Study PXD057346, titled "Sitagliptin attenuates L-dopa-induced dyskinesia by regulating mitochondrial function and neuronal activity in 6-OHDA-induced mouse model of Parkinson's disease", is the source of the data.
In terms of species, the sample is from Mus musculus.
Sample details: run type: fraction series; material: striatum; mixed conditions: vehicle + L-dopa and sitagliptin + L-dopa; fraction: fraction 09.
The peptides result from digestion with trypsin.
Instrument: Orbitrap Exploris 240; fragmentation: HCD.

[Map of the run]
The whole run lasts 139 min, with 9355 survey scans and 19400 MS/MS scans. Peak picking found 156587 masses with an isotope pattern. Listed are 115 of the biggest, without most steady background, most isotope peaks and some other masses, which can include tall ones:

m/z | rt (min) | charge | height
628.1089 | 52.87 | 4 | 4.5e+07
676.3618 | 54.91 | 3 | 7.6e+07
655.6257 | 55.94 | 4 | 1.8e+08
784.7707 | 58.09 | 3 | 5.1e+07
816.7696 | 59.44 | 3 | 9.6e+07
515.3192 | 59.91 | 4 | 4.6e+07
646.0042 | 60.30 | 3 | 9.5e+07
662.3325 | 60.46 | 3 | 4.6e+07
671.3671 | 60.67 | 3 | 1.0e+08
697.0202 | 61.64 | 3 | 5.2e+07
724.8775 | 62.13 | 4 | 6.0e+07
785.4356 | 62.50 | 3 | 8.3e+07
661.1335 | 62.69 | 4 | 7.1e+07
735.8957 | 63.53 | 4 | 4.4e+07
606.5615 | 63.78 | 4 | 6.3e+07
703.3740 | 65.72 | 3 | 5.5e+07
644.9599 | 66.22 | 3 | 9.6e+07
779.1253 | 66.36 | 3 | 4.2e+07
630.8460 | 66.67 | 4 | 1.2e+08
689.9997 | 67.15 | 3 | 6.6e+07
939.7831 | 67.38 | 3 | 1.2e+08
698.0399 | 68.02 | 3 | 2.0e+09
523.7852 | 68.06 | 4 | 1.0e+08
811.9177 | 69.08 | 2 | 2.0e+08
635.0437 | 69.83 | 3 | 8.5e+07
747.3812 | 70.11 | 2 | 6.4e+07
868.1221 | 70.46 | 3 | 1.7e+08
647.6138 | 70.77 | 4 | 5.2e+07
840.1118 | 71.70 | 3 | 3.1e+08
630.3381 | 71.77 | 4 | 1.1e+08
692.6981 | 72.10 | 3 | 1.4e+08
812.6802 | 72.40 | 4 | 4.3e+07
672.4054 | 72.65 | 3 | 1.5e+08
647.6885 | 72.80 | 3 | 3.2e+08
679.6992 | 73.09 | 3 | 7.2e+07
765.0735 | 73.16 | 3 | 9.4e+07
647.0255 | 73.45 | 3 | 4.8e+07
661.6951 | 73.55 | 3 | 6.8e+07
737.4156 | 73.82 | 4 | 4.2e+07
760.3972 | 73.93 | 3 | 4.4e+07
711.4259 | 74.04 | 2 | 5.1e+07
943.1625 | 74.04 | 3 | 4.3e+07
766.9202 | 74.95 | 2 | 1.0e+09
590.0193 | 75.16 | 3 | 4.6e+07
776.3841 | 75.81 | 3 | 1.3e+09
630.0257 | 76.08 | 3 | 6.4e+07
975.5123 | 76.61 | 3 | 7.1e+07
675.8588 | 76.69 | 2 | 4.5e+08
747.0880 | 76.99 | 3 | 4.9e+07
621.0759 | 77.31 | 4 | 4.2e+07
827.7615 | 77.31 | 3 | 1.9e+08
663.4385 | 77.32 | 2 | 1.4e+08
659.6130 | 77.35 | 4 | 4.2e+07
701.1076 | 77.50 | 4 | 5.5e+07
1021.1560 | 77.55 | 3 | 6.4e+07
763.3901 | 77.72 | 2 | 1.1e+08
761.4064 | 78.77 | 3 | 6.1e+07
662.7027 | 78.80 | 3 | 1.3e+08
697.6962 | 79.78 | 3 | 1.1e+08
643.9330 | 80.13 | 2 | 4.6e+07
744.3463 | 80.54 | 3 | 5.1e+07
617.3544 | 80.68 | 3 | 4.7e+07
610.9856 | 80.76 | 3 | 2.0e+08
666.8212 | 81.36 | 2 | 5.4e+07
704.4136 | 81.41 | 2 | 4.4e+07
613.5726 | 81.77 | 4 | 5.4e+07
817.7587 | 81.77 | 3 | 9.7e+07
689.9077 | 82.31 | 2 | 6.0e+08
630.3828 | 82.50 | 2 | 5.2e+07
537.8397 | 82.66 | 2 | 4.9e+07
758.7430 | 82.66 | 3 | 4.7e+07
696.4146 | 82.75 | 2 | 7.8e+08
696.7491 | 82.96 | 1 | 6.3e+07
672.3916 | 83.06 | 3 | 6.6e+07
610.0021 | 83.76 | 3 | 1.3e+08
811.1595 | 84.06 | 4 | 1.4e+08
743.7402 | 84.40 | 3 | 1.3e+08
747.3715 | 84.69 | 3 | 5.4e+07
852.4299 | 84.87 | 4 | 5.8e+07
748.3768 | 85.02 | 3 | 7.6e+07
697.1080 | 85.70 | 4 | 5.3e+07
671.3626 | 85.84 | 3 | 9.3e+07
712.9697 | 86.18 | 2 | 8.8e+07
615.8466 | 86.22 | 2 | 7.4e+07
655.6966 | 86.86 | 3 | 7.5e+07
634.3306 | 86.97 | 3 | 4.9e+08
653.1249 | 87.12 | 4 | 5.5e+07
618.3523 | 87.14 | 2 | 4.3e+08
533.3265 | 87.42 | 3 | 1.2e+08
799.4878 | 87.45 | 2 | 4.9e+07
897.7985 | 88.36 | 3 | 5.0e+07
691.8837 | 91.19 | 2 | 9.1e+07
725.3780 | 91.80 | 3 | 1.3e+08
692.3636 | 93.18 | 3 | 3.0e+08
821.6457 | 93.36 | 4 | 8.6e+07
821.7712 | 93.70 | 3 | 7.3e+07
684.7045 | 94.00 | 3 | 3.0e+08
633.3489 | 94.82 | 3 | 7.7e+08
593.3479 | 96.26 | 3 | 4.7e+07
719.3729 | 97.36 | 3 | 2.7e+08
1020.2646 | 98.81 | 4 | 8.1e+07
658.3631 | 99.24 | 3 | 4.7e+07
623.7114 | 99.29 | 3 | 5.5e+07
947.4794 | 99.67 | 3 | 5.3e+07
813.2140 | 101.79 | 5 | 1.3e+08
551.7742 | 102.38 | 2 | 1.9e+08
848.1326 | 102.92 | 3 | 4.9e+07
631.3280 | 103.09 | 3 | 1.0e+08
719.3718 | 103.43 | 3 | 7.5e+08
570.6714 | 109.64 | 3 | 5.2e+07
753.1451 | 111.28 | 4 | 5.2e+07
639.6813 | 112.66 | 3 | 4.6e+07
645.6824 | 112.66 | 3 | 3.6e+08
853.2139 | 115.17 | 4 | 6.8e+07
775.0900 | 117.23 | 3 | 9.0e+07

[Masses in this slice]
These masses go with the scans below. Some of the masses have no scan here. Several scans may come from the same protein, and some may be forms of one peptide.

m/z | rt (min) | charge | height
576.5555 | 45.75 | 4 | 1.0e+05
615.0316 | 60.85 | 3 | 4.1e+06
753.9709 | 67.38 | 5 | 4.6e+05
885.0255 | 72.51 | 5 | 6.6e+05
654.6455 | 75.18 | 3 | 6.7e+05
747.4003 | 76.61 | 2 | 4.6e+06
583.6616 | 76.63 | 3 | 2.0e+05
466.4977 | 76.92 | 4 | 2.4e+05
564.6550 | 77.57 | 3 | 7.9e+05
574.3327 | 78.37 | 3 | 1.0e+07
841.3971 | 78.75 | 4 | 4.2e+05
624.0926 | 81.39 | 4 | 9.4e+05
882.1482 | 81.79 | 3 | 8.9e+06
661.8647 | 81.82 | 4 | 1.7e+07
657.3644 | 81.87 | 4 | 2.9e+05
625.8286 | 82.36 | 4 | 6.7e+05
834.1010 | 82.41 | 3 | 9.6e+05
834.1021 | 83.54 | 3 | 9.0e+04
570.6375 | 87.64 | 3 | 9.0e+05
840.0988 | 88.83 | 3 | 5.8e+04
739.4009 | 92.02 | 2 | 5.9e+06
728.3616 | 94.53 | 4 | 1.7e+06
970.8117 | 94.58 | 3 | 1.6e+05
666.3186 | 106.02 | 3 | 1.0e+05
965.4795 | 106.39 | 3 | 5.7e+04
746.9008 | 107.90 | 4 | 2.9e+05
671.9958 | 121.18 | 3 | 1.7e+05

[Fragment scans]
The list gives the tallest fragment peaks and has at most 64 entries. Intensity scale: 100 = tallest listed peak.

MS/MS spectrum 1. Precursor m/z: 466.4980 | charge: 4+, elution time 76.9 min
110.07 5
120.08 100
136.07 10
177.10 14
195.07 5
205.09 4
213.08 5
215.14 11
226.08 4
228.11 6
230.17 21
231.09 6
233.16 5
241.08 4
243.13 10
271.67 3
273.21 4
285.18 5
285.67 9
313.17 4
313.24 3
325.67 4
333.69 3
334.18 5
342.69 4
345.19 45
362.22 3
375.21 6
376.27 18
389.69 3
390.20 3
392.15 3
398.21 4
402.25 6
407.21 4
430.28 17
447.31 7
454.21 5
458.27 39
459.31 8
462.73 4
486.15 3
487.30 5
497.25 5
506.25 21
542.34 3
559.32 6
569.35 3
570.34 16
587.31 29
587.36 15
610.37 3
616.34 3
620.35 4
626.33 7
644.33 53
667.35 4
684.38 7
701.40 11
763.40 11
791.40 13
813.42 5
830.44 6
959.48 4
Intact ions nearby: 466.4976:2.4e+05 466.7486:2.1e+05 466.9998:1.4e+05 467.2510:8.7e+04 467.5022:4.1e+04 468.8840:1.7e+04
Top hit: [+229.1629]-DIEGFLEENQT[-18.0106]K[+229.1629] (confidence 0.90)
From: Microtubule-actin cross-linking factor 1, isoforms 1/2/3/4 (Macf1, Q9QXZ0)
Peak annotations: immonium F at 120.08 | internal GF-CO at 177.10 | internal GF at 205.09 | internal IE-CO at 215.14 | tag ion at 230.17 | internal IE at 243.13 | y_3-H2O^2+ at 285.18 | y_3-NH3^2+ at 285.67 | y_4-NH3^2+ at 342.69 | b_1 at 345.19 | y_1 at 376.27 | internal FLE at 390.20 | y_5-NH3^2+ at 407.21 | a_2 at 430.28 | b_2 at 458.27 | y_2 at 459.31 | a_3 at 559.32 | y_3-H2O at 569.35 | y_3-NH3 at 570.34 | b_3 at 587.31 | y_3 at 587.36 | a_4 at 616.34 | b_4-H2O at 626.33 | b_4 at 644.33 | y_4-NH3 at 684.38 | y_4 at 701.40 | a_5 at 763.40 | b_5 at 791.40 | y_5-NH3 at 813.42 | y_5 at 830.44 | y_6 at 959.48

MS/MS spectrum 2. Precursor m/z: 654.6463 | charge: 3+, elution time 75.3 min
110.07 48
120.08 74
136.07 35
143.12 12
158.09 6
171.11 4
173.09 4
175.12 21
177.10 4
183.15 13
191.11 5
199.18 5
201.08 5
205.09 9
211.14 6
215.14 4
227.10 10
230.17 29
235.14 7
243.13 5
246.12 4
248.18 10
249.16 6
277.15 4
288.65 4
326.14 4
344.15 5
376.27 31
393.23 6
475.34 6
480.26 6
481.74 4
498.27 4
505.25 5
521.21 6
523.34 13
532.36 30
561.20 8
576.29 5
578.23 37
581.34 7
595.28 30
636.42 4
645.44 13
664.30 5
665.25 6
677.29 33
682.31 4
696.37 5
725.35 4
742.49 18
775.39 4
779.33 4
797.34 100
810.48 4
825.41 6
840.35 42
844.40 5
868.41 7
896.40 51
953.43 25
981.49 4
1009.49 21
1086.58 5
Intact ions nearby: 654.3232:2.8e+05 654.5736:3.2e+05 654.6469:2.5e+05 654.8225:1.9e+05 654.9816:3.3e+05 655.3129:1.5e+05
Top hit: [+229.1629]-YSN[+0.9840]SDVIIYVGC[+57.0215]GER (confidence 0.99)
From: V-type proton ATPase catalytic subunit A (Atp6v1a, P50516)
Peak annotations: immonium Y at 136.07 | y_1-NH3 at 158.09 | y_1 at 175.12 | tag ion at 230.17 | internal IY-CO at 249.16 | internal IY at 277.15 | y_3-NH3 at 344.15 | b_1 at 393.23 | b_2 at 480.26 | y_4 at 521.21 | y_5-NH3 at 561.20 | y_5 at 578.23 | b_3 at 595.28 | b_4-H2O at 664.30 | y_6 at 677.29 | b_4 at 682.31 | b_5-H2O at 779.33 | b_5 at 797.34 | y_7 at 840.35 | a_6 at 868.41 | b_6 at 896.40 | y_8 at 953.43 | a_7 at 981.49 | b_7 at 1009.49

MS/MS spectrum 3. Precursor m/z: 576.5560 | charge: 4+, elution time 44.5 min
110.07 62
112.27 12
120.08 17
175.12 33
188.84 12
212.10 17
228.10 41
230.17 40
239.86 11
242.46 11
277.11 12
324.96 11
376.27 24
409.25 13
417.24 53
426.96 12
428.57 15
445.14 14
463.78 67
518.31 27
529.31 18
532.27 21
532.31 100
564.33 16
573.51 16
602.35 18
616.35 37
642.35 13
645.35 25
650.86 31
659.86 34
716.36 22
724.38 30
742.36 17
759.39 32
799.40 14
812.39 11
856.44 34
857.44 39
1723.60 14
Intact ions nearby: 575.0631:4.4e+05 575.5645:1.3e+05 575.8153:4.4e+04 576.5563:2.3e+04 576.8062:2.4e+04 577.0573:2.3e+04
Top hit: [+229.1629]-VAEQLRHPASEPNLDLER (confidence 0.99)
From: Microtubule-actin cross-linking factor 1, isoforms 1/2/3/4 (Macf1, Q9QXZ0)
Peak annotations: immonium H at 110.07 | y_1 at 175.12 | internal PN at 212.10 | tag ion at 230.17 | y_3 at 417.24 | b_6^2+ at 463.78 | b_3 at 529.31 | y_4 at 532.27 | b_7^2+ at 532.31 | b_9^2+ at 616.35 | y_5 at 645.35 | b_10-H2O^2+ at 650.86 | b_10^2+ at 659.86 | b_11^2+ at 724.38 | y_6-NH3 at 742.36 | y_6 at 759.39 | y_7 at 856.44

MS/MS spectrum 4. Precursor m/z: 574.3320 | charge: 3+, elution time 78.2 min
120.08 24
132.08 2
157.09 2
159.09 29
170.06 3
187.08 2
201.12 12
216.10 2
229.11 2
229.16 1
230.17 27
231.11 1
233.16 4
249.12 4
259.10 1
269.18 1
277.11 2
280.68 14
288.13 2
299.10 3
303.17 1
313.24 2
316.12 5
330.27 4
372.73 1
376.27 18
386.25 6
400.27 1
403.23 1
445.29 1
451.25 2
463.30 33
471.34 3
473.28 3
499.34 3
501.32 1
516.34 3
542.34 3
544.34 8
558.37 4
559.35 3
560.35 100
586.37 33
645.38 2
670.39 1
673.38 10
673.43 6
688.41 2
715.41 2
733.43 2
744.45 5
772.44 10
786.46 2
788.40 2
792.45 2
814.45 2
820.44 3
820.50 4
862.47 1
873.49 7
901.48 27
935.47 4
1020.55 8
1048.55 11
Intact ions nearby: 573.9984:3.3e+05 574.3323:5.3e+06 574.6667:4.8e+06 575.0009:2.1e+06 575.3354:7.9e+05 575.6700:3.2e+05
Top hit: DIK[+229.1629]WEFIPSK[+229.1629] (confidence 0.99)
From: V-type proton ATPase catalytic subunit A (Atp6v1a, P50516)
Peak annotations: immonium F at 120.08 | immonium W at 159.09 | a_2 at 201.12 | b_2 at 229.11 | tag ion at 230.17 | internal EF-CO at 249.12 | internal EF-H2O at 259.10 | internal EF at 277.11 | y_3^2+ at 280.68 | internal WE-CO at 288.13 | internal WE at 316.12 | y_1 at 376.27 | y_2-H2O at 445.29 | b_5^2+ at 451.25 | y_2 at 463.30 | internal IK[+229.1629] at 471.34 | internal K[+229.1629]W-CO at 516.34 | y_3-H2O at 542.34 | internal K[+229.1629]W at 544.34 | a_3 at 558.37 | y_3 at 560.35 | b_3 at 586.37 | internal K[+229.1629]WE at 673.38 | y_4 at 673.43 | a_4 at 744.45 | b_4 at 772.44 | internal IK[+229.1629]WE at 786.46 | internal K[+229.1629]WEF at 820.44 | y_5 at 820.50 | a_5 at 873.49 | b_5 at 901.48 | a_6 at 1020.55 | b_6 at 1048.55

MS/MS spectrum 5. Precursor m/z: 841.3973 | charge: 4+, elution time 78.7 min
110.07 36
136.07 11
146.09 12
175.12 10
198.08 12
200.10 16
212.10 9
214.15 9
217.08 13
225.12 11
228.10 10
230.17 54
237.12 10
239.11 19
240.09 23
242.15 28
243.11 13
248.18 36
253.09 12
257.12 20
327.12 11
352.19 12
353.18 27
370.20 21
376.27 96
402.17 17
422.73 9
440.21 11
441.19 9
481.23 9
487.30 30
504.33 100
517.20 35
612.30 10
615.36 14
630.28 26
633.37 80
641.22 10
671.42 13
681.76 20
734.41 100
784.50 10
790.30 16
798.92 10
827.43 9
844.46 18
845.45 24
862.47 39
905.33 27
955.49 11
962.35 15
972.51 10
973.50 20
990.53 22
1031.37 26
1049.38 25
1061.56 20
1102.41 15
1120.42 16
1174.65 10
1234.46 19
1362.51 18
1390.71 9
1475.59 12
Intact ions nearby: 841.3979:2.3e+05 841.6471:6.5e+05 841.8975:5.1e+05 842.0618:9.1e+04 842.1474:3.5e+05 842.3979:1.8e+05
Top hit: TYHDLC[+57.0215]DGSANQLQQLQSELAQQTEQK[+229.1629] (confidence 0.99)
From: Microtubule-actin cross-linking factor 1, isoforms 1/2/3/4 (Macf1, Q9QXZ0)
Peak annotations: immonium H at 110.07 | immonium Y at 136.07 | internal AQ at 200.10 | internal QL-CO at 214.15 | internal SE at 217.08 | tag ion at 230.17 | a_2 at 237.12 | internal QL at 242.15 | internal NQ at 243.11 | internal HD at 253.09 | internal QQ at 257.12 | internal QLQ at 370.20 | y_1 at 376.27 | b_3 at 402.17 | y_5-H2O^2+ at 422.73 | y_2-NH3 at 487.30 | y_2 at 504.33 | b_4 at 517.20 | y_3-H2O at 615.36 | b_5 at 630.28 | y_3 at 633.37 | b_12^2+ at 681.76 | y_4 at 734.41 | b_6 at 790.30 | y_5-H2O at 844.46 | y_5-NH3 at 845.45 | y_5 at 862.47 | b_7 at 905.33 | b_8 at 962.35 | y_6-H2O at 972.51 | y_6-NH3 at 973.50 | y_6 at 990.53 | b_9-H2O at 1031.37 | b_9 at 1049.38 | y_7 at 1061.56 | b_10-H2O at 1102.41 | b_10 at 1120.42 | y_8 at 1174.65 | b_11 at 1234.46 | b_12 at 1362.51 | y_10 at 1390.71 | b_13 at 1475.59

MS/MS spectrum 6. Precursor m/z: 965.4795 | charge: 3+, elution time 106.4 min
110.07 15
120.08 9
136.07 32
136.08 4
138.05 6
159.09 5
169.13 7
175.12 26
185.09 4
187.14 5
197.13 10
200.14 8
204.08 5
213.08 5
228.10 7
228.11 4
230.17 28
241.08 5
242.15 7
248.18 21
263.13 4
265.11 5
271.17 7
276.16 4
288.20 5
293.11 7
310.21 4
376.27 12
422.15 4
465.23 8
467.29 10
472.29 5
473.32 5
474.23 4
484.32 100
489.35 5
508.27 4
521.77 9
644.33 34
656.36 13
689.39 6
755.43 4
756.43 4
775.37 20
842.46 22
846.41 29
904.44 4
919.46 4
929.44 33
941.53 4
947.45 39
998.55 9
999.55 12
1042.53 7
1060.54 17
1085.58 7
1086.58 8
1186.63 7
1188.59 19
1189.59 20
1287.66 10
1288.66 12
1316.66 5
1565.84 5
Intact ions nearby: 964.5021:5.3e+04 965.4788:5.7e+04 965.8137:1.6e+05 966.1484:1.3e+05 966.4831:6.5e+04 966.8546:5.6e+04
Top hit: [+229.1629]-LEGDMATIQVYEETSGVSVGDPVLR (confidence 0.99)
From: V-type proton ATPase catalytic subunit A (Atp6v1a, P50516)
Peak annotations: immonium Y at 136.07 | internal PV-CO at 169.13 | y_1 at 175.12 | internal DP-CO at 185.09 | internal PV at 197.13 | internal DP at 213.08 | tag ion at 230.17 | internal IQ at 242.15 | internal VY at 263.13 | internal YE-CO at 265.11 | y_2-NH3 at 271.17 | y_2 at 288.20 | internal YE at 293.11 | internal PVL at 310.21 | internal YEE at 422.15 | y_4-NH3 at 467.29 | b_2 at 472.29 | y_4 at 484.32 | b_4 at 644.33 | y_6 at 656.36 | y_7 at 755.43 | b_5 at 775.37 | y_8 at 842.46 | b_6 at 846.41 | a_7 at 919.46 | b_7-H2O at 929.44 | y_9 at 941.53 | b_7 at 947.45 | y_10 at 998.55 | y_10 13C at 999.55 | b_8-H2O at 1042.53 | b_8 at 1060.54 | y_11 at 1085.58 | y_11 13C at 1086.58 | y_12 at 1186.63 | b_9 at 1188.59 | b_9 13C at 1189.59 | b_10 at 1287.66 | b_10 13C at 1288.66

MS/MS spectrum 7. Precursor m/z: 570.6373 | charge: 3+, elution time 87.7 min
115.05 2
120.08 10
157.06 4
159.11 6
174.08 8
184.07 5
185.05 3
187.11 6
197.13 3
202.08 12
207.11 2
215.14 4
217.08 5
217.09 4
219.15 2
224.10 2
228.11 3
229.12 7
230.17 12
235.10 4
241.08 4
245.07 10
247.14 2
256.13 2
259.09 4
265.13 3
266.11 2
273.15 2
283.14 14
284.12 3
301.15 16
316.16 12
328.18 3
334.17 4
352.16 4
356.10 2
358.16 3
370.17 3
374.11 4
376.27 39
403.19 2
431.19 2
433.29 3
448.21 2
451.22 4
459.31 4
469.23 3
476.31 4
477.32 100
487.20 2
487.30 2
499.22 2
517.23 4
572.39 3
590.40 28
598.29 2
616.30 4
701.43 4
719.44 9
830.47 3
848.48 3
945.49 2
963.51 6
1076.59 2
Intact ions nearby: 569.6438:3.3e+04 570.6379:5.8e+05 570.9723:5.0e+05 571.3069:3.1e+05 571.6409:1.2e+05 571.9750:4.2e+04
Top hit: NSVFSVLDEEITK[+229.1629] (confidence 0.99)
From: Microtubule-actin cross-linking factor 1, isoforms 1/2/3/4 (Macf1, Q9QXZ0)
Peak annotations: immonium F at 120.08 | internal SV-CO at 159.11 | a_2 at 174.08 | b_2-H2O at 184.07 | b_2-NH3 at 185.05 | internal SV at 187.11 | internal IT-H2O at 197.13 | b_2 at 202.08 | internal FS-CO at 207.11 | internal IT at 215.14 | internal DE-CO at 217.08 | internal FS-H2O at 217.09 | internal VF-CO at 219.15 | internal LD at 229.12 | tag ion at 230.17 | internal FS at 235.10 | internal EE-H2O at 241.08 | internal DE at 245.07 | internal VF at 247.14 | internal EE at 259.09 | a_3 at 273.15 | b_3-H2O at 283.14 | b_3-NH3 at 284.12 | b_3 at 301.15 | internal SVF-H2O at 316.16 | internal VLD at 328.18 | internal SVF at 334.17 | internal DEE-H2O at 356.10 | internal LDE at 358.16 | internal DEE at 374.11 | y_1 at 376.27 | b_4-NH3 at 431.19 | b_4 at 448.21 | y_2-H2O at 459.31 | y_2 at 477.32 | internal LDEE at 487.20 | b_5-H2O at 517.23 | y_3-H2O at 572.39 | y_3 at 590.40 | b_6-H2O at 616.30 | y_4-H2O at 701.43 | y_4 at 719.44 | y_5-H2O at 830.47 | y_5 at 848.48 | y_6-H2O at 945.49 | y_6 at 963.51 | y_7 at 1076.59

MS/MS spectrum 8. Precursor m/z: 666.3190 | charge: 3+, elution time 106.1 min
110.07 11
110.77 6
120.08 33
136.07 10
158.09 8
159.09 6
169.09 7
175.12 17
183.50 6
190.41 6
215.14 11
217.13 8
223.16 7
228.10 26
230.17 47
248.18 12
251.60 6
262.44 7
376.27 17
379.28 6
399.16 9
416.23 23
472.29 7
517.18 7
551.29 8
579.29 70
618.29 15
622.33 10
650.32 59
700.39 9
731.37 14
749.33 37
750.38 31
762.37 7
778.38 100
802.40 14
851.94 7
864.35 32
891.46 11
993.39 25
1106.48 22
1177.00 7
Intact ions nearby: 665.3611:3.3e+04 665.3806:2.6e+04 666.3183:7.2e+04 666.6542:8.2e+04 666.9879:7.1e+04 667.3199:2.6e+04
Top hit: [+229.1629]-ADYAQLLEDMQN[-17.0265]AFR (confidence 0.50) or [+229.1629]-ADYAQLLEDMQ[-17.0265]NAFR (confidence 0.25) or something else (confidence 0.25)
Positional isomers that this scan does not fully resolve.
From: V-type proton ATPase catalytic subunit A (Atp6v1a, P50516), if the peptide is right
Peak annotations under the best match: immonium F at 120.08 | immonium Y at 136.07 | y_1-NH3 at 158.09 | y_1 at 175.12 | tag ion at 230.17 | b_2 at 416.23 | a_3 at 551.29 | b_3 at 579.29 | y_5 at 618.29 | a_4 at 622.33 | b_4 at 650.32 | y_6 at 749.33 | a_5 at 750.38 | b_5 at 778.38 | y_7 at 864.35 | b_6 at 891.46 | y_8 at 993.39 | y_9 at 1106.48

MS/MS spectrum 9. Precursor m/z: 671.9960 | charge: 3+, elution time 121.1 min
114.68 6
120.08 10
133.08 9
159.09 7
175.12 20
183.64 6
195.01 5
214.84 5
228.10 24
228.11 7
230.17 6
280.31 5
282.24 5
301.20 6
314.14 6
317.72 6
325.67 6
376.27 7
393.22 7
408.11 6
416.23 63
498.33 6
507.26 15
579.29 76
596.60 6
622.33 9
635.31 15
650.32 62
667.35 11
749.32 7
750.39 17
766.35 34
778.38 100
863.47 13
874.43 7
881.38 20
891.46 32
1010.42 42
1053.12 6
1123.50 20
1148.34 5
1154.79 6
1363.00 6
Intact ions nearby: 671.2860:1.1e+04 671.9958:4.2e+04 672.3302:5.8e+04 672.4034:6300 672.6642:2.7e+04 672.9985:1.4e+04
Top hit: [+229.1629]-ADYAQLLEDMQNAFR (confidence 0.99)
From: V-type proton ATPase catalytic subunit A (Atp6v1a, P50516)
Peak annotations: immonium F at 120.08 | y_1 at 175.12 | tag ion at 230.17 | b_1 at 301.20 | internal QNA at 314.14 | y_3 at 393.22 | b_2 at 416.23 | y_4 at 507.26 | b_3 at 579.29 | a_4 at 622.33 | y_5 at 635.31 | b_4 at 650.32 | y_6-NH3 at 749.32 | a_5 at 750.39 | y_6 at 766.35 | b_5 at 778.38 | a_6 at 863.47 | b_6-NH3 at 874.43 | y_7 at 881.38 | b_6 at 891.46 | y_8 at 1010.42 | y_9 at 1123.50

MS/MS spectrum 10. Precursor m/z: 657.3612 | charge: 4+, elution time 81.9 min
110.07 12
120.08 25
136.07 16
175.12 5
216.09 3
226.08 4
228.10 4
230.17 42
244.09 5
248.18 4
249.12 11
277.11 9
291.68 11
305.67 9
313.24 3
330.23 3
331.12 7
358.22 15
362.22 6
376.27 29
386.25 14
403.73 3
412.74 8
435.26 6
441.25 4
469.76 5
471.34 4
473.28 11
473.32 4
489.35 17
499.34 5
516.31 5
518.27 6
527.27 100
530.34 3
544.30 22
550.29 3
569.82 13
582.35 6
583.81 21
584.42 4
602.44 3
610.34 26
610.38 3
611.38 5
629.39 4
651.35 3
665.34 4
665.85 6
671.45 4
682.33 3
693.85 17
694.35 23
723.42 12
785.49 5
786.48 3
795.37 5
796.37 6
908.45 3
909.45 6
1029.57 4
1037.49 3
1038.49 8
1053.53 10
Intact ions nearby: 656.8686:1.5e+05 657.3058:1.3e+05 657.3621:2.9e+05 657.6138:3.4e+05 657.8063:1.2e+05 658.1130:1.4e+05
Top hit: [+229.1629]-VGSHITGGDIYGIVNENS[-18.0106]LIK[+229.1629] (confidence 0.85) or something else (confidence 0.15)
From: V-type proton ATPase catalytic subunit A (Atp6v1a, P50516)
Peak annotations: immonium H at 110.07 | immonium Y at 136.07 | internal TGG at 216.09 | internal NE-H2O at 226.08 | tag ion at 230.17 | internal NE at 244.09 | b_4^2+ at 305.67 | internal TGGD at 331.12 | b_5^2+ at 362.22 | y_1 at 376.27 | b_2 at 386.25 | b_6-H2O^2+ at 403.73 | b_6^2+ at 412.74 | b_7^2+ at 441.25 | b_8^2+ at 469.76 | y_2-H2O at 471.34 | b_3 at 473.28 | y_2 at 489.35 | b_9-H2O^2+ at 518.27 | b_9^2+ at 527.27 | a_4 at 582.35 | b_10^2+ at 583.81 | y_3-H2O at 584.42 | y_3 at 602.44 | b_4 at 610.34 | b_11^2+ at 665.34 | b_11^2+ 13C at 665.85 | y_4 at 671.45 | b_12^2+ at 693.85 | b_12^2+ 13C at 694.35 | b_5 at 723.42 | y_5 at 785.49 | b_9 at 1053.53

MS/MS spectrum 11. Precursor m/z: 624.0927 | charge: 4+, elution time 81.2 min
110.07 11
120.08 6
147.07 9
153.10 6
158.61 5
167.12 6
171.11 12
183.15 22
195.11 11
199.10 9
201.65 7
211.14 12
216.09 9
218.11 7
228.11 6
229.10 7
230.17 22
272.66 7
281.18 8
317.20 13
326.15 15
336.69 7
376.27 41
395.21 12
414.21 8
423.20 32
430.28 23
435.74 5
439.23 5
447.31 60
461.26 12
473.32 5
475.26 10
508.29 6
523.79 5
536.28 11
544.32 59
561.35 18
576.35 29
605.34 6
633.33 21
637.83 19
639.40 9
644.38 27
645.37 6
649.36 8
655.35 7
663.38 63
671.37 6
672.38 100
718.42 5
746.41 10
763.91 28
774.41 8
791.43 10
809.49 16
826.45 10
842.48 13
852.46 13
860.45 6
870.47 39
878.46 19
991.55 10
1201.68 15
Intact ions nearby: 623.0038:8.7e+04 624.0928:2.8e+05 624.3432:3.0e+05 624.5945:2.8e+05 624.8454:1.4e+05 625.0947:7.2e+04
Top hit: [+229.1629]-SLNQPTPPPMPILSQSEAK[+229.1629] (confidence 0.99)
From: Microtubule-actin cross-linking factor 1, isoforms 1/2/3/4 (Macf1, Q9QXZ0)
Peak annotations: internal PP-CO at 167.12 | internal PT-CO at 171.11 | internal PI-CO at 183.15 | internal PP at 195.11 | internal PT at 199.10 | internal PI at 211.14 | internal SQ at 216.09 | internal PM at 229.10 | tag ion at 230.17 | b_1 at 317.20 | internal PPM at 326.15 | y_1 at 376.27 | internal PPPM at 423.20 | b_2 at 430.28 | internal PMPI at 439.23 | y_2 at 447.31 | internal PPMPI at 536.28 | b_3 at 544.32 | y_3 at 576.35 | internal PPPMPI at 633.33 | a_4 at 644.38 | y_4-H2O at 645.37 | internal PPMPIL at 649.36 | b_4-NH3 at 655.35 | y_4 at 663.38 | b_4 at 672.38 | y_12^2+ at 763.91 | y_5-NH3 at 774.41 | y_5 at 791.43 | a_6 at 842.48 | b_6-H2O at 852.46 | y_6-H2O at 860.45 | b_6 at 870.47 | y_6 at 878.46 | y_7 at 991.55 | y_9 at 1201.68

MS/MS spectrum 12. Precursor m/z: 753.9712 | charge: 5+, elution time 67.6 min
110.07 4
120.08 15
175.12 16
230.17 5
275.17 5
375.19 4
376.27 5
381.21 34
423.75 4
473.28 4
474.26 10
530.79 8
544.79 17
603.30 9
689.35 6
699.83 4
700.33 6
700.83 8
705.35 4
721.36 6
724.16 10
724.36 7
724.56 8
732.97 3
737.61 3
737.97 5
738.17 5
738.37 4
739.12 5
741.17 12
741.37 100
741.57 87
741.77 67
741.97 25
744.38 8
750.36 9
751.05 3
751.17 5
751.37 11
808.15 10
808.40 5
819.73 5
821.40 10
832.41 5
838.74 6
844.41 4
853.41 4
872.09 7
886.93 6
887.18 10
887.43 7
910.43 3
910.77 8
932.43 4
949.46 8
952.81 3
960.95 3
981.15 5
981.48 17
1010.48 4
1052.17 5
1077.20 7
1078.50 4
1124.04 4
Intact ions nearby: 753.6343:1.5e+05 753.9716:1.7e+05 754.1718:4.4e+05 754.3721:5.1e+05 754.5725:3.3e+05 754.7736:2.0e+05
Top hit: [+229.1629]-YRPDLVDM[+15.9949]ERVQVQSNRENLEQAFEVAER (confidence 0.90)
From: Microtubule-actin cross-linking factor 1, isoforms 1/2/3/4 (Macf1, Q9QXZ0)
Peak annotations: immonium F at 120.08 | y_1 at 175.12 | tag ion at 230.17 | b_2^2+ at 275.17 | y_3 at 375.19 | b_4^2+ at 381.21 | y_4 at 474.26 | b_7^2+ at 544.79 | y_5 at 603.30 | precursor-CH4SO^5+ at 741.17 | b_4-NH3 at 744.38 | y_6 at 750.36 | y_7 at 821.40 | y_21^3+ at 844.41 | y_8-NH3 at 932.43 | y_8 at 949.46 | y_9 at 1078.50

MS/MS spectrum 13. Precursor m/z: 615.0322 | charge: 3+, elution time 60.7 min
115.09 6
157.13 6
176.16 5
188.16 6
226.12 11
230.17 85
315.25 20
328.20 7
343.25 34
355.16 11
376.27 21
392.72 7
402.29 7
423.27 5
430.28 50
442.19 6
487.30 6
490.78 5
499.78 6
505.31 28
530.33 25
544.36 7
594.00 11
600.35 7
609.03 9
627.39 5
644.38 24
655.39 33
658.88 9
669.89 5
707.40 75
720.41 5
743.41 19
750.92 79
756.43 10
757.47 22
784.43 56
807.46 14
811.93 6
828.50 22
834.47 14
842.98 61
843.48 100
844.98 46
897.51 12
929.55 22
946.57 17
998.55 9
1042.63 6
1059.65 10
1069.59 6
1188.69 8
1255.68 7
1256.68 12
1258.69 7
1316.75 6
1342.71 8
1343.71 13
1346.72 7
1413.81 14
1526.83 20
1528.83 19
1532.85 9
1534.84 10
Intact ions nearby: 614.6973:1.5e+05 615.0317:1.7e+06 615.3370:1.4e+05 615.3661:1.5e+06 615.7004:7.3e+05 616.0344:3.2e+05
Top hit: [+229.1629]-LSPQELTALREK[+229.1629] (confidence 0.99)
From: Microtubule-actin cross-linking factor 1, isoforms 1/2/3/4 (Macf1, Q9QXZ0)
Peak annotations: internal PQ at 226.12 | tag ion at 230.17 | a_1 at 315.25 | b_1 at 343.25 | internal PQE at 355.16 | y_1 at 376.27 | a_2 at 402.29 | y_5^2+ at 423.27 | b_2 at 430.28 | internal SPQE at 442.19 | y_2-H2O at 487.30 | y_2 at 505.31 | y_7^2+ at 530.33 | precursor-H2O^3+ at 609.03 | a_4 at 627.39 | y_3-NH3 at 644.38 | b_4 at 655.39 | y_9^2+ at 658.88 | b_10^2+ at 669.89 | y_10^2+ at 707.40 | y_11^2+ at 750.92 | a_5 at 756.43 | y_4-NH3 at 757.47 | b_5 at 784.43 | y_5-NH3 at 828.50 | b_6 at 897.51 | y_6-NH3 at 929.55 | y_6 at 946.57 | b_7 at 998.55 | y_7-NH3 at 1042.63 | y_7 at 1059.65 | b_8 at 1069.59 | y_8 at 1188.69 | y_9 at 1316.75 | y_10 at 1413.81

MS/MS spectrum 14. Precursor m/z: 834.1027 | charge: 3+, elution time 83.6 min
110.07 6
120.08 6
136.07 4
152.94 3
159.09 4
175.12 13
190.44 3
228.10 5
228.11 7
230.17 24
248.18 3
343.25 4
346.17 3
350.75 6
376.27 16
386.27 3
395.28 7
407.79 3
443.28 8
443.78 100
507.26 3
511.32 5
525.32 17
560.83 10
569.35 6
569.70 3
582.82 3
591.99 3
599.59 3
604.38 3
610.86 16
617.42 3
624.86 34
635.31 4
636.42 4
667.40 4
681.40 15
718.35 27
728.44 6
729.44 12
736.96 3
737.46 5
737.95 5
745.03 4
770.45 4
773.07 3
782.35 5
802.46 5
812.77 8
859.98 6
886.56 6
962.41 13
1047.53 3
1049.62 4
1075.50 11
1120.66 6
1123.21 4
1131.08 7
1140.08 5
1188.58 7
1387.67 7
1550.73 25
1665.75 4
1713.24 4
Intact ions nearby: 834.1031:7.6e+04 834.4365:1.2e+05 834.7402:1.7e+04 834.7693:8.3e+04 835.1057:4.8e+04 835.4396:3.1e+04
Compared with scan 9, the neutral mass is about 486.32 Da heavier. Recurring here: scan 9's y_1, y_4 and y_5.
Top hit: [+229.1629]-IK[+229.1629]ADYAQLLEDM[+15.9949]QNAFR (confidence 0.99)
From: V-type proton ATPase catalytic subunit A (Atp6v1a, P50516)
Peak annotations: immonium F at 120.08 | immonium Y at 136.07 | y_1 at 175.12 | tag ion at 230.17 | b_1 at 343.25 | b_2^2+ at 350.75 | b_3^2+ at 386.27 | b_4^2+ at 443.78 | y_4 at 507.26 | b_5^2+ at 525.32 | b_6^2+ at 560.83 | b_7^2+ at 624.86 | y_5 at 635.31 | b_8^2+ at 681.40 | y_6-CH4SO at 718.35 | b_9-NH3^2+ at 729.44 | b_9^2+ at 737.95 | y_6 at 782.35 | b_10^2+ at 802.46 | precursor-CH4SO^3+ at 812.77 | b_11^2+ at 859.98 | b_4 at 886.56 | y_8-CH4SO at 962.41 | b_5 at 1049.62 | y_9-CH4SO at 1075.50 | b_6 at 1120.66 | y_10-CH4SO at 1188.58 | y_12-CH4SO at 1387.67 | y_13-CH4SO at 1550.73 | y_14-CH4SO at 1665.75

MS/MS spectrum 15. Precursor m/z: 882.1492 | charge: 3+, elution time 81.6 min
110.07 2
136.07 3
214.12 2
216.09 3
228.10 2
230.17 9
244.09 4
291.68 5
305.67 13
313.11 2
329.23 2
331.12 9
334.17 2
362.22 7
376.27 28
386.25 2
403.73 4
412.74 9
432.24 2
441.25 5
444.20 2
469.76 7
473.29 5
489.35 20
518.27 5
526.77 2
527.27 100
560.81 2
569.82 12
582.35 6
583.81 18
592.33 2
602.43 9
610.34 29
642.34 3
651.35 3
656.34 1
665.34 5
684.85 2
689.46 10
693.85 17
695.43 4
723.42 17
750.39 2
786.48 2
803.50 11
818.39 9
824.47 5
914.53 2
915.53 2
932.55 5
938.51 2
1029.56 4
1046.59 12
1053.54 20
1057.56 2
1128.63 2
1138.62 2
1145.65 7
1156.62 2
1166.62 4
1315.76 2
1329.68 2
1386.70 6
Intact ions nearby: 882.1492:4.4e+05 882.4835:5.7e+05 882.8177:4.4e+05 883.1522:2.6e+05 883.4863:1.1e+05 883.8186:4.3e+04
Relative to scan 10, the neutral mass is about 18.01 Da heavier. Recurring here: scan 10's b_9, b_9^2+, b_10^2+, b_11^2+, b_12^2+, y_1, y_2 and y_3. Shifted by that mass: that scan's y_4 to 689.46, y_5 to 803.50.
Top hit: [+229.1629]-VGSHITGGDIYGIVNENSLIK[+229.1629] (confidence 0.99)
From: V-type proton ATPase catalytic subunit A (Atp6v1a, P50516)
Peak annotations: immonium H at 110.07 | immonium Y at 136.07 | internal VN at 214.12 | internal TGG at 216.09 | tag ion at 230.17 | internal NE at 244.09 | b_4^2+ at 305.67 | internal ENS-H2O at 313.11 | b_1 at 329.23 | internal ENS at 331.12 | internal IYG at 334.17 | b_5^2+ at 362.22 | y_1 at 376.27 | b_2 at 386.25 | b_6-H2O^2+ at 403.73 | b_6^2+ at 412.74 | b_7-H2O^2+ at 432.24 | b_7^2+ at 441.25 | internal ENSL at 444.20 | b_8^2+ at 469.76 | b_3 at 473.29 | y_2 at 489.35 | b_9-H2O^2+ at 518.27 | b_9^2+ at 527.27 | a_4 at 582.35 | b_10^2+ at 583.81 | b_4-H2O at 592.33 | y_3 at 602.43 | b_4 at 610.34 | b_11-H2O^2+ at 656.34 | b_11^2+ at 665.34 | b_12-H2O^2+ at 684.85 | y_4 at 689.46 | b_12^2+ at 693.85 | a_5 at 695.43 | b_5 at 723.42 | b_13^2+ at 750.39 | y_5-NH3 at 786.48 | y_5 at 803.50 | b_6 at 824.47 | y_6-H2O at 914.53 | y_6-NH3 at 915.53 | y_6 at 932.55 | b_8 at 938.51 | y_7-NH3 at 1029.56 | y_7 at 1046.59 | b_9 at 1053.54 | y_8-NH3 at 1128.63 | a_10 at 1138.62 | y_8 at 1145.65 | b_10 at 1166.62 | y_10 at 1315.76 | b_11 at 1329.68 | b_12 at 1386.70

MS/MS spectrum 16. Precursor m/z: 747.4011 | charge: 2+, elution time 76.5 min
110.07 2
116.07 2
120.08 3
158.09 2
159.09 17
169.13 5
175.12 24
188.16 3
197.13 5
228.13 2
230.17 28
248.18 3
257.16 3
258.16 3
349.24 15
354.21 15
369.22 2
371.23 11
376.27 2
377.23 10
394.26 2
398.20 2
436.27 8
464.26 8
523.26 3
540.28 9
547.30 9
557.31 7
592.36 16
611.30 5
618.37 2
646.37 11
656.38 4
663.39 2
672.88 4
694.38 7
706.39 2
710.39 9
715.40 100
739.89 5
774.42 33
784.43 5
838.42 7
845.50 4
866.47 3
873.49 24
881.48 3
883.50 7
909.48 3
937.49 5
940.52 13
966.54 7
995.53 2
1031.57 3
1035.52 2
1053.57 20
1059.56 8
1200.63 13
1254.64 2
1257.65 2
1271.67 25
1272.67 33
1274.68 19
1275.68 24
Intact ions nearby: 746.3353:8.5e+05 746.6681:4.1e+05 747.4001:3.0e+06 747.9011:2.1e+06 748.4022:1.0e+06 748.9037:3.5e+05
Top hit: [+229.1629]-FSM[+15.9949]VQVWPVR (confidence 0.99)
From: V-type proton ATPase catalytic subunit A (Atp6v1a, P50516)
Peak annotations: immonium F at 120.08 | y_1-NH3 at 158.09 | immonium W at 159.09 | y_1 at 175.12 | tag ion at 230.17 | y_2-NH3 at 257.16 | a_1 at 349.24 | y_3-NH3 at 354.21 | y_3 at 371.23 | b_1 at 377.23 | a_2 at 436.27 | b_2 at 464.26 | y_4-NH3 at 540.28 | b_3-CH4SO at 547.30 | y_4 at 557.31 | b_3 at 611.30 | b_4-CH4SO at 646.37 | y_5 at 656.38 | precursor-CH4SO^2+ at 715.40 | b_5-CH4SO at 774.42 | y_6 at 784.43 | b_5 at 838.42 | y_7-NH3 at 866.47 | b_6-CH4SO at 873.49 | y_7 at 883.50 | b_6 at 937.49 | y_8-CH4SO at 966.54 | y_9-CH4SO at 1053.57 | b_7-CH4SO at 1059.56

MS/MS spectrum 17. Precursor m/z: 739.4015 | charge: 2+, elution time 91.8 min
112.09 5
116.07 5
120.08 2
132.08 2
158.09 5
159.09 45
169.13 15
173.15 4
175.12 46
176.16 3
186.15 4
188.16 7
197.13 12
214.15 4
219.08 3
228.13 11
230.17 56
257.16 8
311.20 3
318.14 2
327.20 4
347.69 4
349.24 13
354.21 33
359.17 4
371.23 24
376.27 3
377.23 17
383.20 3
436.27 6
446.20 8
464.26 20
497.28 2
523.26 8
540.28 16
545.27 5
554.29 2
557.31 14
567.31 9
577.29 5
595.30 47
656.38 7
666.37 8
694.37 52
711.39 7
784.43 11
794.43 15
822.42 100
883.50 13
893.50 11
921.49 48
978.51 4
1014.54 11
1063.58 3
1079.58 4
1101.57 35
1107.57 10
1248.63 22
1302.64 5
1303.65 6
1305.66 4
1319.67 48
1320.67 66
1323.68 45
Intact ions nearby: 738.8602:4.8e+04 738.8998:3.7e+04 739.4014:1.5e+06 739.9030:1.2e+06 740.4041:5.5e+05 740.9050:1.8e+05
Relative to scan 16, the neutral mass is about 16.00 Da lighter. Recurring here: that scan's b_1, b_2, y_1, y_3, y_4, y_5, y_6 and y_7. Moved by the same mass: scan 16's b_3 to 595.30, b_5 to 822.42, b_6 to 921.49.
Top hit: [+229.1629]-FSMVQVWPVR (confidence 0.99)
From: V-type proton ATPase catalytic subunit A (Atp6v1a, P50516)
Peak annotations: immonium R-NH3 at 112.09 | immonium F at 120.08 | y_1-NH3 at 158.09 | immonium W at 159.09 | internal PV-CO at 169.13 | y_1 at 175.12 | internal PV at 197.13 | internal SM at 219.08 | internal VQ at 228.13 | tag ion at 230.17 | y_2-NH3 at 257.16 | internal SMV at 318.14 | internal VQV at 327.20 | a_1 at 349.24 | y_3-NH3 at 354.21 | internal MVQ at 359.17 | y_3 at 371.23 | b_1 at 377.23 | internal VWP at 383.20 | a_2 at 436.27 | internal SMVQ at 446.20 | b_2 at 464.26 | y_4-NH3 at 540.28 | y_4 at 557.31 | a_3 at 567.31 | b_3-H2O at 577.29 | b_3 at 595.30 | y_5 at 656.38 | a_4 at 666.37 | b_4 at 694.37 | y_6 at 784.43 | a_5 at 794.43 | b_5 at 822.42 | y_7 at 883.50 | a_6 at 893.50 | b_6 at 921.49 | y_8 at 1014.54 | a_7 at 1079.58 | y_9 at 1101.57 | b_7 at 1107.57

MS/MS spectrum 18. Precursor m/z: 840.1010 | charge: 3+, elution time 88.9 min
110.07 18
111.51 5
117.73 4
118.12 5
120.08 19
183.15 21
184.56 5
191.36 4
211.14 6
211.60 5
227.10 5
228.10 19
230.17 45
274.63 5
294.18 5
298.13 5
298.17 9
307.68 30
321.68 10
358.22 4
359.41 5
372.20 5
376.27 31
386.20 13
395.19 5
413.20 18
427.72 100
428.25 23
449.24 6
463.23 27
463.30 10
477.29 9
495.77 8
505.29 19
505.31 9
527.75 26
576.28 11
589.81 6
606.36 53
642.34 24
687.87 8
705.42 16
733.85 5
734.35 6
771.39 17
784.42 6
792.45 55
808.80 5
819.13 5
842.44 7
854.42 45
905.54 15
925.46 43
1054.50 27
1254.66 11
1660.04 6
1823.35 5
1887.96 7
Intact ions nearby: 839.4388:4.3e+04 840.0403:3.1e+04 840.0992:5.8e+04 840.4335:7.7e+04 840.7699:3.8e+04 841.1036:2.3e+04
Top hit: [+229.1629]-QFHET[-18.0106]AEPISDFLSVTEK[+229.1629] (confidence 0.90)
From: a variant or close relative of Microtubule-actin cross-linking factor 1, isoforms 1/2/3/4 (Macf1, Q9QXZ0)
Peak annotations: immonium H at 110.07 | immonium F at 120.08 | internal PI-CO at 183.15 | internal PI at 211.14 | internal EP at 227.10 | tag ion at 230.17 | internal AEP at 298.13 | internal PIS at 298.17 | b_3^2+ at 321.68 | b_1 at 358.22 | y_1 at 376.27 | b_4^2+ at 386.20 | internal PISD at 413.20 | b_5^2+ at 427.72 | b_6^2+ at 463.23 | a_2 at 477.29 | b_2 at 505.29 | y_2 at 505.31 | b_7^2+ at 527.75 | b_8^2+ at 576.28 | y_3 at 606.36 | b_3 at 642.34 | y_4 at 705.42 | b_11^2+ at 733.85 | b_11^2+ 13C at 734.35 | b_4 at 771.39 | y_5 at 792.45 | b_5 at 854.42 | y_6 at 905.54 | b_6 at 925.46 | b_7 at 1054.50 | y_9 at 1254.66

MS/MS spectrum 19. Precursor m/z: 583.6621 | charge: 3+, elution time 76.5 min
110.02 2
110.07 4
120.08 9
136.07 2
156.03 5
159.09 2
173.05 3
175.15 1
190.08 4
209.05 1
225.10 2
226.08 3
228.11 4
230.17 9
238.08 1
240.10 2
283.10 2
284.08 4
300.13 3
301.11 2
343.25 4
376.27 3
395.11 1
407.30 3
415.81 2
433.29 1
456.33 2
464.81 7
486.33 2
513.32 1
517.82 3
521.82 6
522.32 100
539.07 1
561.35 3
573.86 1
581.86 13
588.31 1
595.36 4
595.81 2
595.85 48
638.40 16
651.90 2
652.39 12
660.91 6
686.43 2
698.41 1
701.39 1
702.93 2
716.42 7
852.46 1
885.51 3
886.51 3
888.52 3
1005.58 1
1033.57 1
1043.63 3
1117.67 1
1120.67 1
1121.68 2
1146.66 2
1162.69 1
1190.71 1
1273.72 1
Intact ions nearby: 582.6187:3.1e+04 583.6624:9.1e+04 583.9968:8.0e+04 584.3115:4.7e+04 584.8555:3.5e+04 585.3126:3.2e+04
Top hit: [+229.1629]-LIK[+229.1629]DDFLQQNG (confidence 0.99)
From: V-type proton ATPase catalytic subunit A (Atp6v1a, P50516)
Peak annotations: immonium F at 120.08 | y_2-NH3 at 173.05 | y_2 at 190.08 | tag ion at 230.17 | y_3-H2O at 300.13 | y_3-NH3 at 301.11 | b_1 at 343.25 | b_3^2+ at 407.30 | b_2 at 456.33 | b_4^2+ at 464.81 | b_5-H2O^2+ at 513.32 | b_5^2+ at 522.32 | internal K[+229.1629]DD at 588.31 | b_6^2+ at 595.85 | b_7^2+ at 652.39 | internal IK[+229.1629]DD at 701.39 | b_8^2+ at 716.42 | b_5 at 1043.63 | b_6 at 1190.71

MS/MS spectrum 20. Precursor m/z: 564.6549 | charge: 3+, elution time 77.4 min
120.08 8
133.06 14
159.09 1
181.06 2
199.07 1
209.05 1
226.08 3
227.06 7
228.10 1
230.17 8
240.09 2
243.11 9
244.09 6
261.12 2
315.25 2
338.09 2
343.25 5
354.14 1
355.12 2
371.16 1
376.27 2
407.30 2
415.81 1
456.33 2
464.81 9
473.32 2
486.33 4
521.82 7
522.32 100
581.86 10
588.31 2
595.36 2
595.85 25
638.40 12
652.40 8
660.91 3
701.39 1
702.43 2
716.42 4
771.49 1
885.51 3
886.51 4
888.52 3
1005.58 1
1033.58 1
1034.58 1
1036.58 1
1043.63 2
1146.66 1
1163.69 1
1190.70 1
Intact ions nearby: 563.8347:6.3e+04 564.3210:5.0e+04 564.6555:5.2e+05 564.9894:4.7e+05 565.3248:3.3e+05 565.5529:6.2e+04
Compared with scan 19, the neutral mass is about 57.02 Da lighter. Shared peaks include that scan's b_3^2+, b_4^2+, b_5, b_5^2+, b_6, b_6^2+, b_7^2+ and b_8^2+. Shifted by that mass: that scan's y_2 to 133.06 (y_1 here).
Top hit: [+229.1629]-LIK[+229.1629]DDFLQQN (confidence 0.99)
From: V-type proton ATPase catalytic subunit A (Atp6v1a, P50516)
Peak annotations: immonium F at 120.08 | y_1 at 133.06 | tag ion at 230.17 | y_2-H2O at 243.11 | y_2-NH3 at 244.09 | y_2 at 261.12 | a_1 at 315.25 | b_1 at 343.25 | y_3-H2O at 371.16 | b_3^2+ at 407.30 | b_2 at 456.33 | b_4^2+ at 464.81 | b_5^2+ at 522.32 | internal K[+229.1629]DD at 588.31 | b_6^2+ at 595.85 | b_7^2+ at 652.40 | internal IK[+229.1629]DD at 701.39 | b_8^2+ at 716.42 | b_5 at 1043.63 | b_6 at 1190.70

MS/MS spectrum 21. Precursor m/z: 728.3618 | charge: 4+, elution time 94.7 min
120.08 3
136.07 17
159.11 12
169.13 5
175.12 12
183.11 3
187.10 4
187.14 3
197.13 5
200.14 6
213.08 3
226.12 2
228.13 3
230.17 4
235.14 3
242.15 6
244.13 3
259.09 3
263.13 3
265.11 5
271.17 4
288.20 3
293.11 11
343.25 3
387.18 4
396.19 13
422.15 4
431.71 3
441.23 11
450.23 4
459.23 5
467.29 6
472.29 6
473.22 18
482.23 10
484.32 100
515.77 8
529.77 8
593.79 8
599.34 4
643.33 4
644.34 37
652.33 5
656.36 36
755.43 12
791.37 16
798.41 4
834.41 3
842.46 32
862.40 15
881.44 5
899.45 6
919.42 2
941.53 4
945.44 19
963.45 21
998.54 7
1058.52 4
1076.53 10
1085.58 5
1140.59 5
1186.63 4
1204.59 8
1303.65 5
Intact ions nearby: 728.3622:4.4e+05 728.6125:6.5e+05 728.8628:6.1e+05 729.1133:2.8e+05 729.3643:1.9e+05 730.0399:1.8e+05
Compared with scan 6, the neutral mass is about 16.00 Da heavier. The peaks in common include that scan's y_4, y_6, y_7, y_8, y_9, y_10, y_11 and y_12. Moved by the same mass: scan 6's b_5 to 791.37, b_6 to 862.40, b_7 to 963.45, b_8 to 1076.53, b_9 to 1204.59.
Top hit: [+229.1629]-LEGDM[+15.9949]ATIQVYEETSGVSVGDPVLR (confidence 0.99)
From: V-type proton ATPase catalytic subunit A (Atp6v1a, P50516)
Peak annotations: immonium Y at 136.07 | internal VS-CO at 159.11 | internal PV-CO at 169.13 | y_1 at 175.12 | internal VS at 187.10 | internal PV at 197.13 | internal QV-CO at 200.14 | internal DP at 213.08 | internal SGV-H2O at 226.12 | internal QV at 228.13 | tag ion at 230.17 | internal VY-CO at 235.14 | internal IQ at 242.15 | internal SGV at 244.13 | internal EE at 259.09 | internal VY at 263.13 | internal YE-CO at 265.11 | y_2-NH3 at 271.17 | y_2 at 288.20 | internal YE at 293.11 | b_1 at 343.25 | internal YEE at 422.15 | y_4-NH3 at 467.29 | b_2 at 472.29 | y_4 at 484.32 | y_5 at 599.34 | b_4 at 644.34 | y_6 at 656.36 | y_7 at 755.43 | b_5 at 791.37 | b_6-CH4SO at 798.41 | a_6 at 834.41 | y_8 at 842.46 | b_6 at 862.40 | b_7-CH4SO at 899.45 | y_9 at 941.53 | b_7-H2O at 945.44 | b_7 at 963.45 | y_10 at 998.54 | b_8-H2O at 1058.52 | b_8 at 1076.53 | y_11 at 1085.58 | b_9-CH4SO at 1140.59 | y_12 at 1186.63 | b_9 at 1204.59 | b_10 at 1303.65

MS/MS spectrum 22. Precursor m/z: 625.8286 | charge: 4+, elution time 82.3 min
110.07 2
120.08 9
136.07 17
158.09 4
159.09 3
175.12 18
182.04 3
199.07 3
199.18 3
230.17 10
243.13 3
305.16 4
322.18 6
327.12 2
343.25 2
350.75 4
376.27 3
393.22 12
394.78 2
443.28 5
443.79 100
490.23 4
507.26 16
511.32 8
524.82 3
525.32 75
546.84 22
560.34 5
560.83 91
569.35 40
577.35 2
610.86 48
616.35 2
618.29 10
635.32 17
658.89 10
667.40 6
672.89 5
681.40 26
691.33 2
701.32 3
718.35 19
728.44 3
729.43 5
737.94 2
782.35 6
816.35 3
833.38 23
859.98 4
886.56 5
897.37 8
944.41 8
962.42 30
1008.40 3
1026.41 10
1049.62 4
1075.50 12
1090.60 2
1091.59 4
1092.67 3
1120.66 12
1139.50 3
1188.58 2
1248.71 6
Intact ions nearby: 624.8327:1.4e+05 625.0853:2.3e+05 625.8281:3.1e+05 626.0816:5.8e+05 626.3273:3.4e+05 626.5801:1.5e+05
The same neutral mass as scan 14, in a different charge state. Shared peaks include scan 14's b_6^2+, b_8^2+, b_9^2+, b_11^2+, y_1, y_4, y_5 and y_6.
Top hit: [+229.1629]-IK[+229.1629]ADYAQLLEDM[+15.9949]QNAFR (confidence 0.99)
From: V-type proton ATPase catalytic subunit A (Atp6v1a, P50516)
Peak annotations: immonium F at 120.08 | immonium Y at 136.07 | y_1-NH3 at 158.09 | y_1 at 175.12 | tag ion at 230.17 | internal LE at 243.13 | y_2-NH3 at 305.16 | y_2 at 322.18 | b_1 at 343.25 | b_2^2+ at 350.75 | y_3 at 393.22 | b_4^2+ at 443.79 | y_4-NH3 at 490.23 | y_4 at 507.26 | b_5^2+ at 525.32 | b_6^2+ at 560.83 | b_7-NH3^2+ at 616.35 | y_5-NH3 at 618.29 | y_5 at 635.32 | b_8-NH3^2+ at 672.89 | b_8^2+ at 681.40 | y_6-CH4SO at 718.35 | b_9-NH3^2+ at 729.43 | b_9^2+ at 737.94 | y_6 at 782.35 | y_7-CH4SO at 833.38 | b_11^2+ at 859.98 | b_4 at 886.56 | y_7 at 897.37 | y_8-CH4SO at 962.42 | y_8-H2O at 1008.40 | y_8 at 1026.41 | b_5 at 1049.62 | y_9-CH4SO at 1075.50 | a_6 at 1092.67 | b_6 at 1120.66 | y_9 at 1139.50 | y_10-CH4SO at 1188.58 | b_7 at 1248.71

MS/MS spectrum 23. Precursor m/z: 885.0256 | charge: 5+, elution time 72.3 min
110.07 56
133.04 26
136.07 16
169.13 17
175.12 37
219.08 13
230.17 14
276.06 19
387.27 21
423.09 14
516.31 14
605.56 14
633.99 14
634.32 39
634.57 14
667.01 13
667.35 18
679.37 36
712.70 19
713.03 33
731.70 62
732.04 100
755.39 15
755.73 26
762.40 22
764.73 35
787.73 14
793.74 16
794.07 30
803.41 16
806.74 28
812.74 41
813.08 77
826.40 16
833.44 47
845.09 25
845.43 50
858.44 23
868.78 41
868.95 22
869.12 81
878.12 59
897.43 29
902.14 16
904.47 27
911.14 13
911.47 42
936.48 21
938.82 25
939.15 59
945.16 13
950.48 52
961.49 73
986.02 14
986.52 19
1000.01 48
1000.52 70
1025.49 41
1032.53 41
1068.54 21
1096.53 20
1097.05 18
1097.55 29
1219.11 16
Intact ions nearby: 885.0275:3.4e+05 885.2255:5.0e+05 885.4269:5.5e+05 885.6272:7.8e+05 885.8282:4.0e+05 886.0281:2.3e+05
Top hit: [+229.1629]-IRDEDK[+229.1629]ESTFGYVHGVSGPVVTAC[+57.0215]DM[+15.9949]AGAAM[+15.9949]YELVR (confidence 0.99)
From: V-type proton ATPase catalytic subunit A (Atp6v1a, P50516)
Peak annotations: immonium H at 110.07 | immonium C(cam) at 133.04 | immonium Y at 136.07 | y_1 at 175.12 | tag ion at 230.17 | y_3 at 387.27 | internal C[+57.0215]DM[+15.9949] at 423.09 | y_4 at 516.31 | b_12^3+ at 633.99 | b_13^3+ at 667.01 | b_13^3+ 13C at 667.35 | y_5 at 679.37 | b_14^3+ at 712.70 | b_14^3+ 13C at 713.03 | b_15^3+ at 731.70 | b_15^3+ 13C at 732.04 | y_6-CH4SO at 762.40 | b_16^3+ at 764.73 | b_17^3+ at 793.74 | b_17^3+ 13C at 794.07 | b_18^3+ at 812.74 | b_18^3+ 13C at 813.08 | y_6 at 826.40 | y_7-CH4SO at 833.44 | b_19^3+ at 845.09 | b_19^3+ 13C at 845.43 | b_5 at 858.44 | b_11^2+ at 868.95 | b_20^3+ at 878.12 | y_7 at 897.43 | y_8-CH4SO at 904.47 | b_21^3+ at 911.14 | b_21^3+ 13C at 911.47 | b_12^2+ at 950.48 | y_9-CH4SO at 961.49 | b_13^2+ at 1000.01 | b_13^2+ 13C at 1000.52 | y_9 at 1025.49 | y_10-CH4SO at 1032.53 | b_14^2+ at 1068.54 | y_10 at 1096.53 | b_15^2+ at 1097.05 | b_15^2+ 13C at 1097.55

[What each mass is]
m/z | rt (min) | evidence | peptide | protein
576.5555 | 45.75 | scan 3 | [+229.1629]-VAEQLRHPASEPNLDLER | Macf1
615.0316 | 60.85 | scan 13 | [+229.1629]-LSPQELTALREK[+229.1629] | Macf1
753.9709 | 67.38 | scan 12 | [+229.1629]-YRPDLVDM[+15.9949]ERVQVQSNRENLEQAFEVAER | Macf1
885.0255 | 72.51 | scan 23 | [+229.1629]-IRDEDK[+229.1629]ESTFGYVHGVSGPVVTAC[+57.0215]DM[+15.9949]AGAAM[+15.9949]YELVR | Atp6v1a
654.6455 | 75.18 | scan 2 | [+229.1629]-YSN[+0.9840]SDVIIYVGC[+57.0215]GER | Atp6v1a
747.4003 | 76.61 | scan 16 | [+229.1629]-FSM[+15.9949]VQVWPVR | Atp6v1a
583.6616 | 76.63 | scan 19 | [+229.1629]-LIK[+229.1629]DDFLQQNG | Atp6v1a
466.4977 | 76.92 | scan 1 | [+229.1629]-DIEGFLEENQT[-18.0106]K[+229.1629] | Macf1
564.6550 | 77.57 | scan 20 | [+229.1629]-LIK[+229.1629]DDFLQQN | Atp6v1a
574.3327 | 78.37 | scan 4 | DIK[+229.1629]WEFIPSK[+229.1629] | Atp6v1a
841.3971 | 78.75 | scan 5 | TYHDLC[+57.0215]DGSANQLQQLQSELAQQTEQK[+229.1629] | Macf1
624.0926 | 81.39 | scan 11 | [+229.1629]-SLNQPTPPPMPILSQSEAK[+229.1629] | Macf1
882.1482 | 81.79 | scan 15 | [+229.1629]-VGSHITGGDIYGIVNENSLIK[+229.1629] | Atp6v1a
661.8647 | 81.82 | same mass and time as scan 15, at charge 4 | [+229.1629]-VGSHITGGDIYGIVNENSLIK[+229.1629] | Atp6v1a
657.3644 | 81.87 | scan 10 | [+229.1629]-VGSHITGGDIYGIVNENS[-18.0106]LIK[+229.1629] | Atp6v1a
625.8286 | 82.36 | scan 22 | [+229.1629]-IK[+229.1629]ADYAQLLEDM[+15.9949]QNAFR | Atp6v1a
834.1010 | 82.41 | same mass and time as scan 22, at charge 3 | [+229.1629]-IK[+229.1629]ADYAQLLEDM[+15.9949]QNAFR | Atp6v1a
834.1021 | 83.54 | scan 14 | [+229.1629]-IK[+229.1629]ADYAQLLEDM[+15.9949]QNAFR | Atp6v1a
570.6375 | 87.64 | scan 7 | NSVFSVLDEEITK[+229.1629] | Macf1
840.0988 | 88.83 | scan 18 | [+229.1629]-QFHET[-18.0106]AEPISDFLSVTEK[+229.1629] | a variant or close relative of Macf1
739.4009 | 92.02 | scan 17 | [+229.1629]-FSMVQVWPVR | Atp6v1a
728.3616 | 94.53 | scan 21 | [+229.1629]-LEGDM[+15.9949]ATIQVYEETSGVSVGDPVLR | Atp6v1a
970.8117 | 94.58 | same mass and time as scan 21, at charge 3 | [+229.1629]-LEGDM[+15.9949]ATIQVYEETSGVSVGDPVLR | Atp6v1a
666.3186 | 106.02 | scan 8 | [+229.1629]-ADYAQLLEDMQN[-17.0265]AFR (uncertain) | Atp6v1a, if the peptide is right
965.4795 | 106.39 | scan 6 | [+229.1629]-LEGDMATIQVYEETSGVSVGDPVLR | Atp6v1a
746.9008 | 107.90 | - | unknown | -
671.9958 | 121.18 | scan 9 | [+229.1629]-ADYAQLLEDMQNAFR | Atp6v1a

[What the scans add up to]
- Scans 1, 3, 5, 7, 11, 12, 13 and 18: 8 peptides of Microtubule-actin cross-linking factor 1, isoforms 1/2/3/4 (Macf1, Q9QXZ0) or of its close relatives.
- Scans 2, 4, 6, 9, 10, 14, 15, 16, 17, 19, 20, 21, 22 and 23: 10 peptides of V-type proton ATPase catalytic subunit A (Atp6v1a, P50516). These scans cover residues 9-44, 57-81, 130-139, 143-163, 203-212, 266-280, 514-524 and 597-613 of its 617 residues. Scan 8 may belong here too.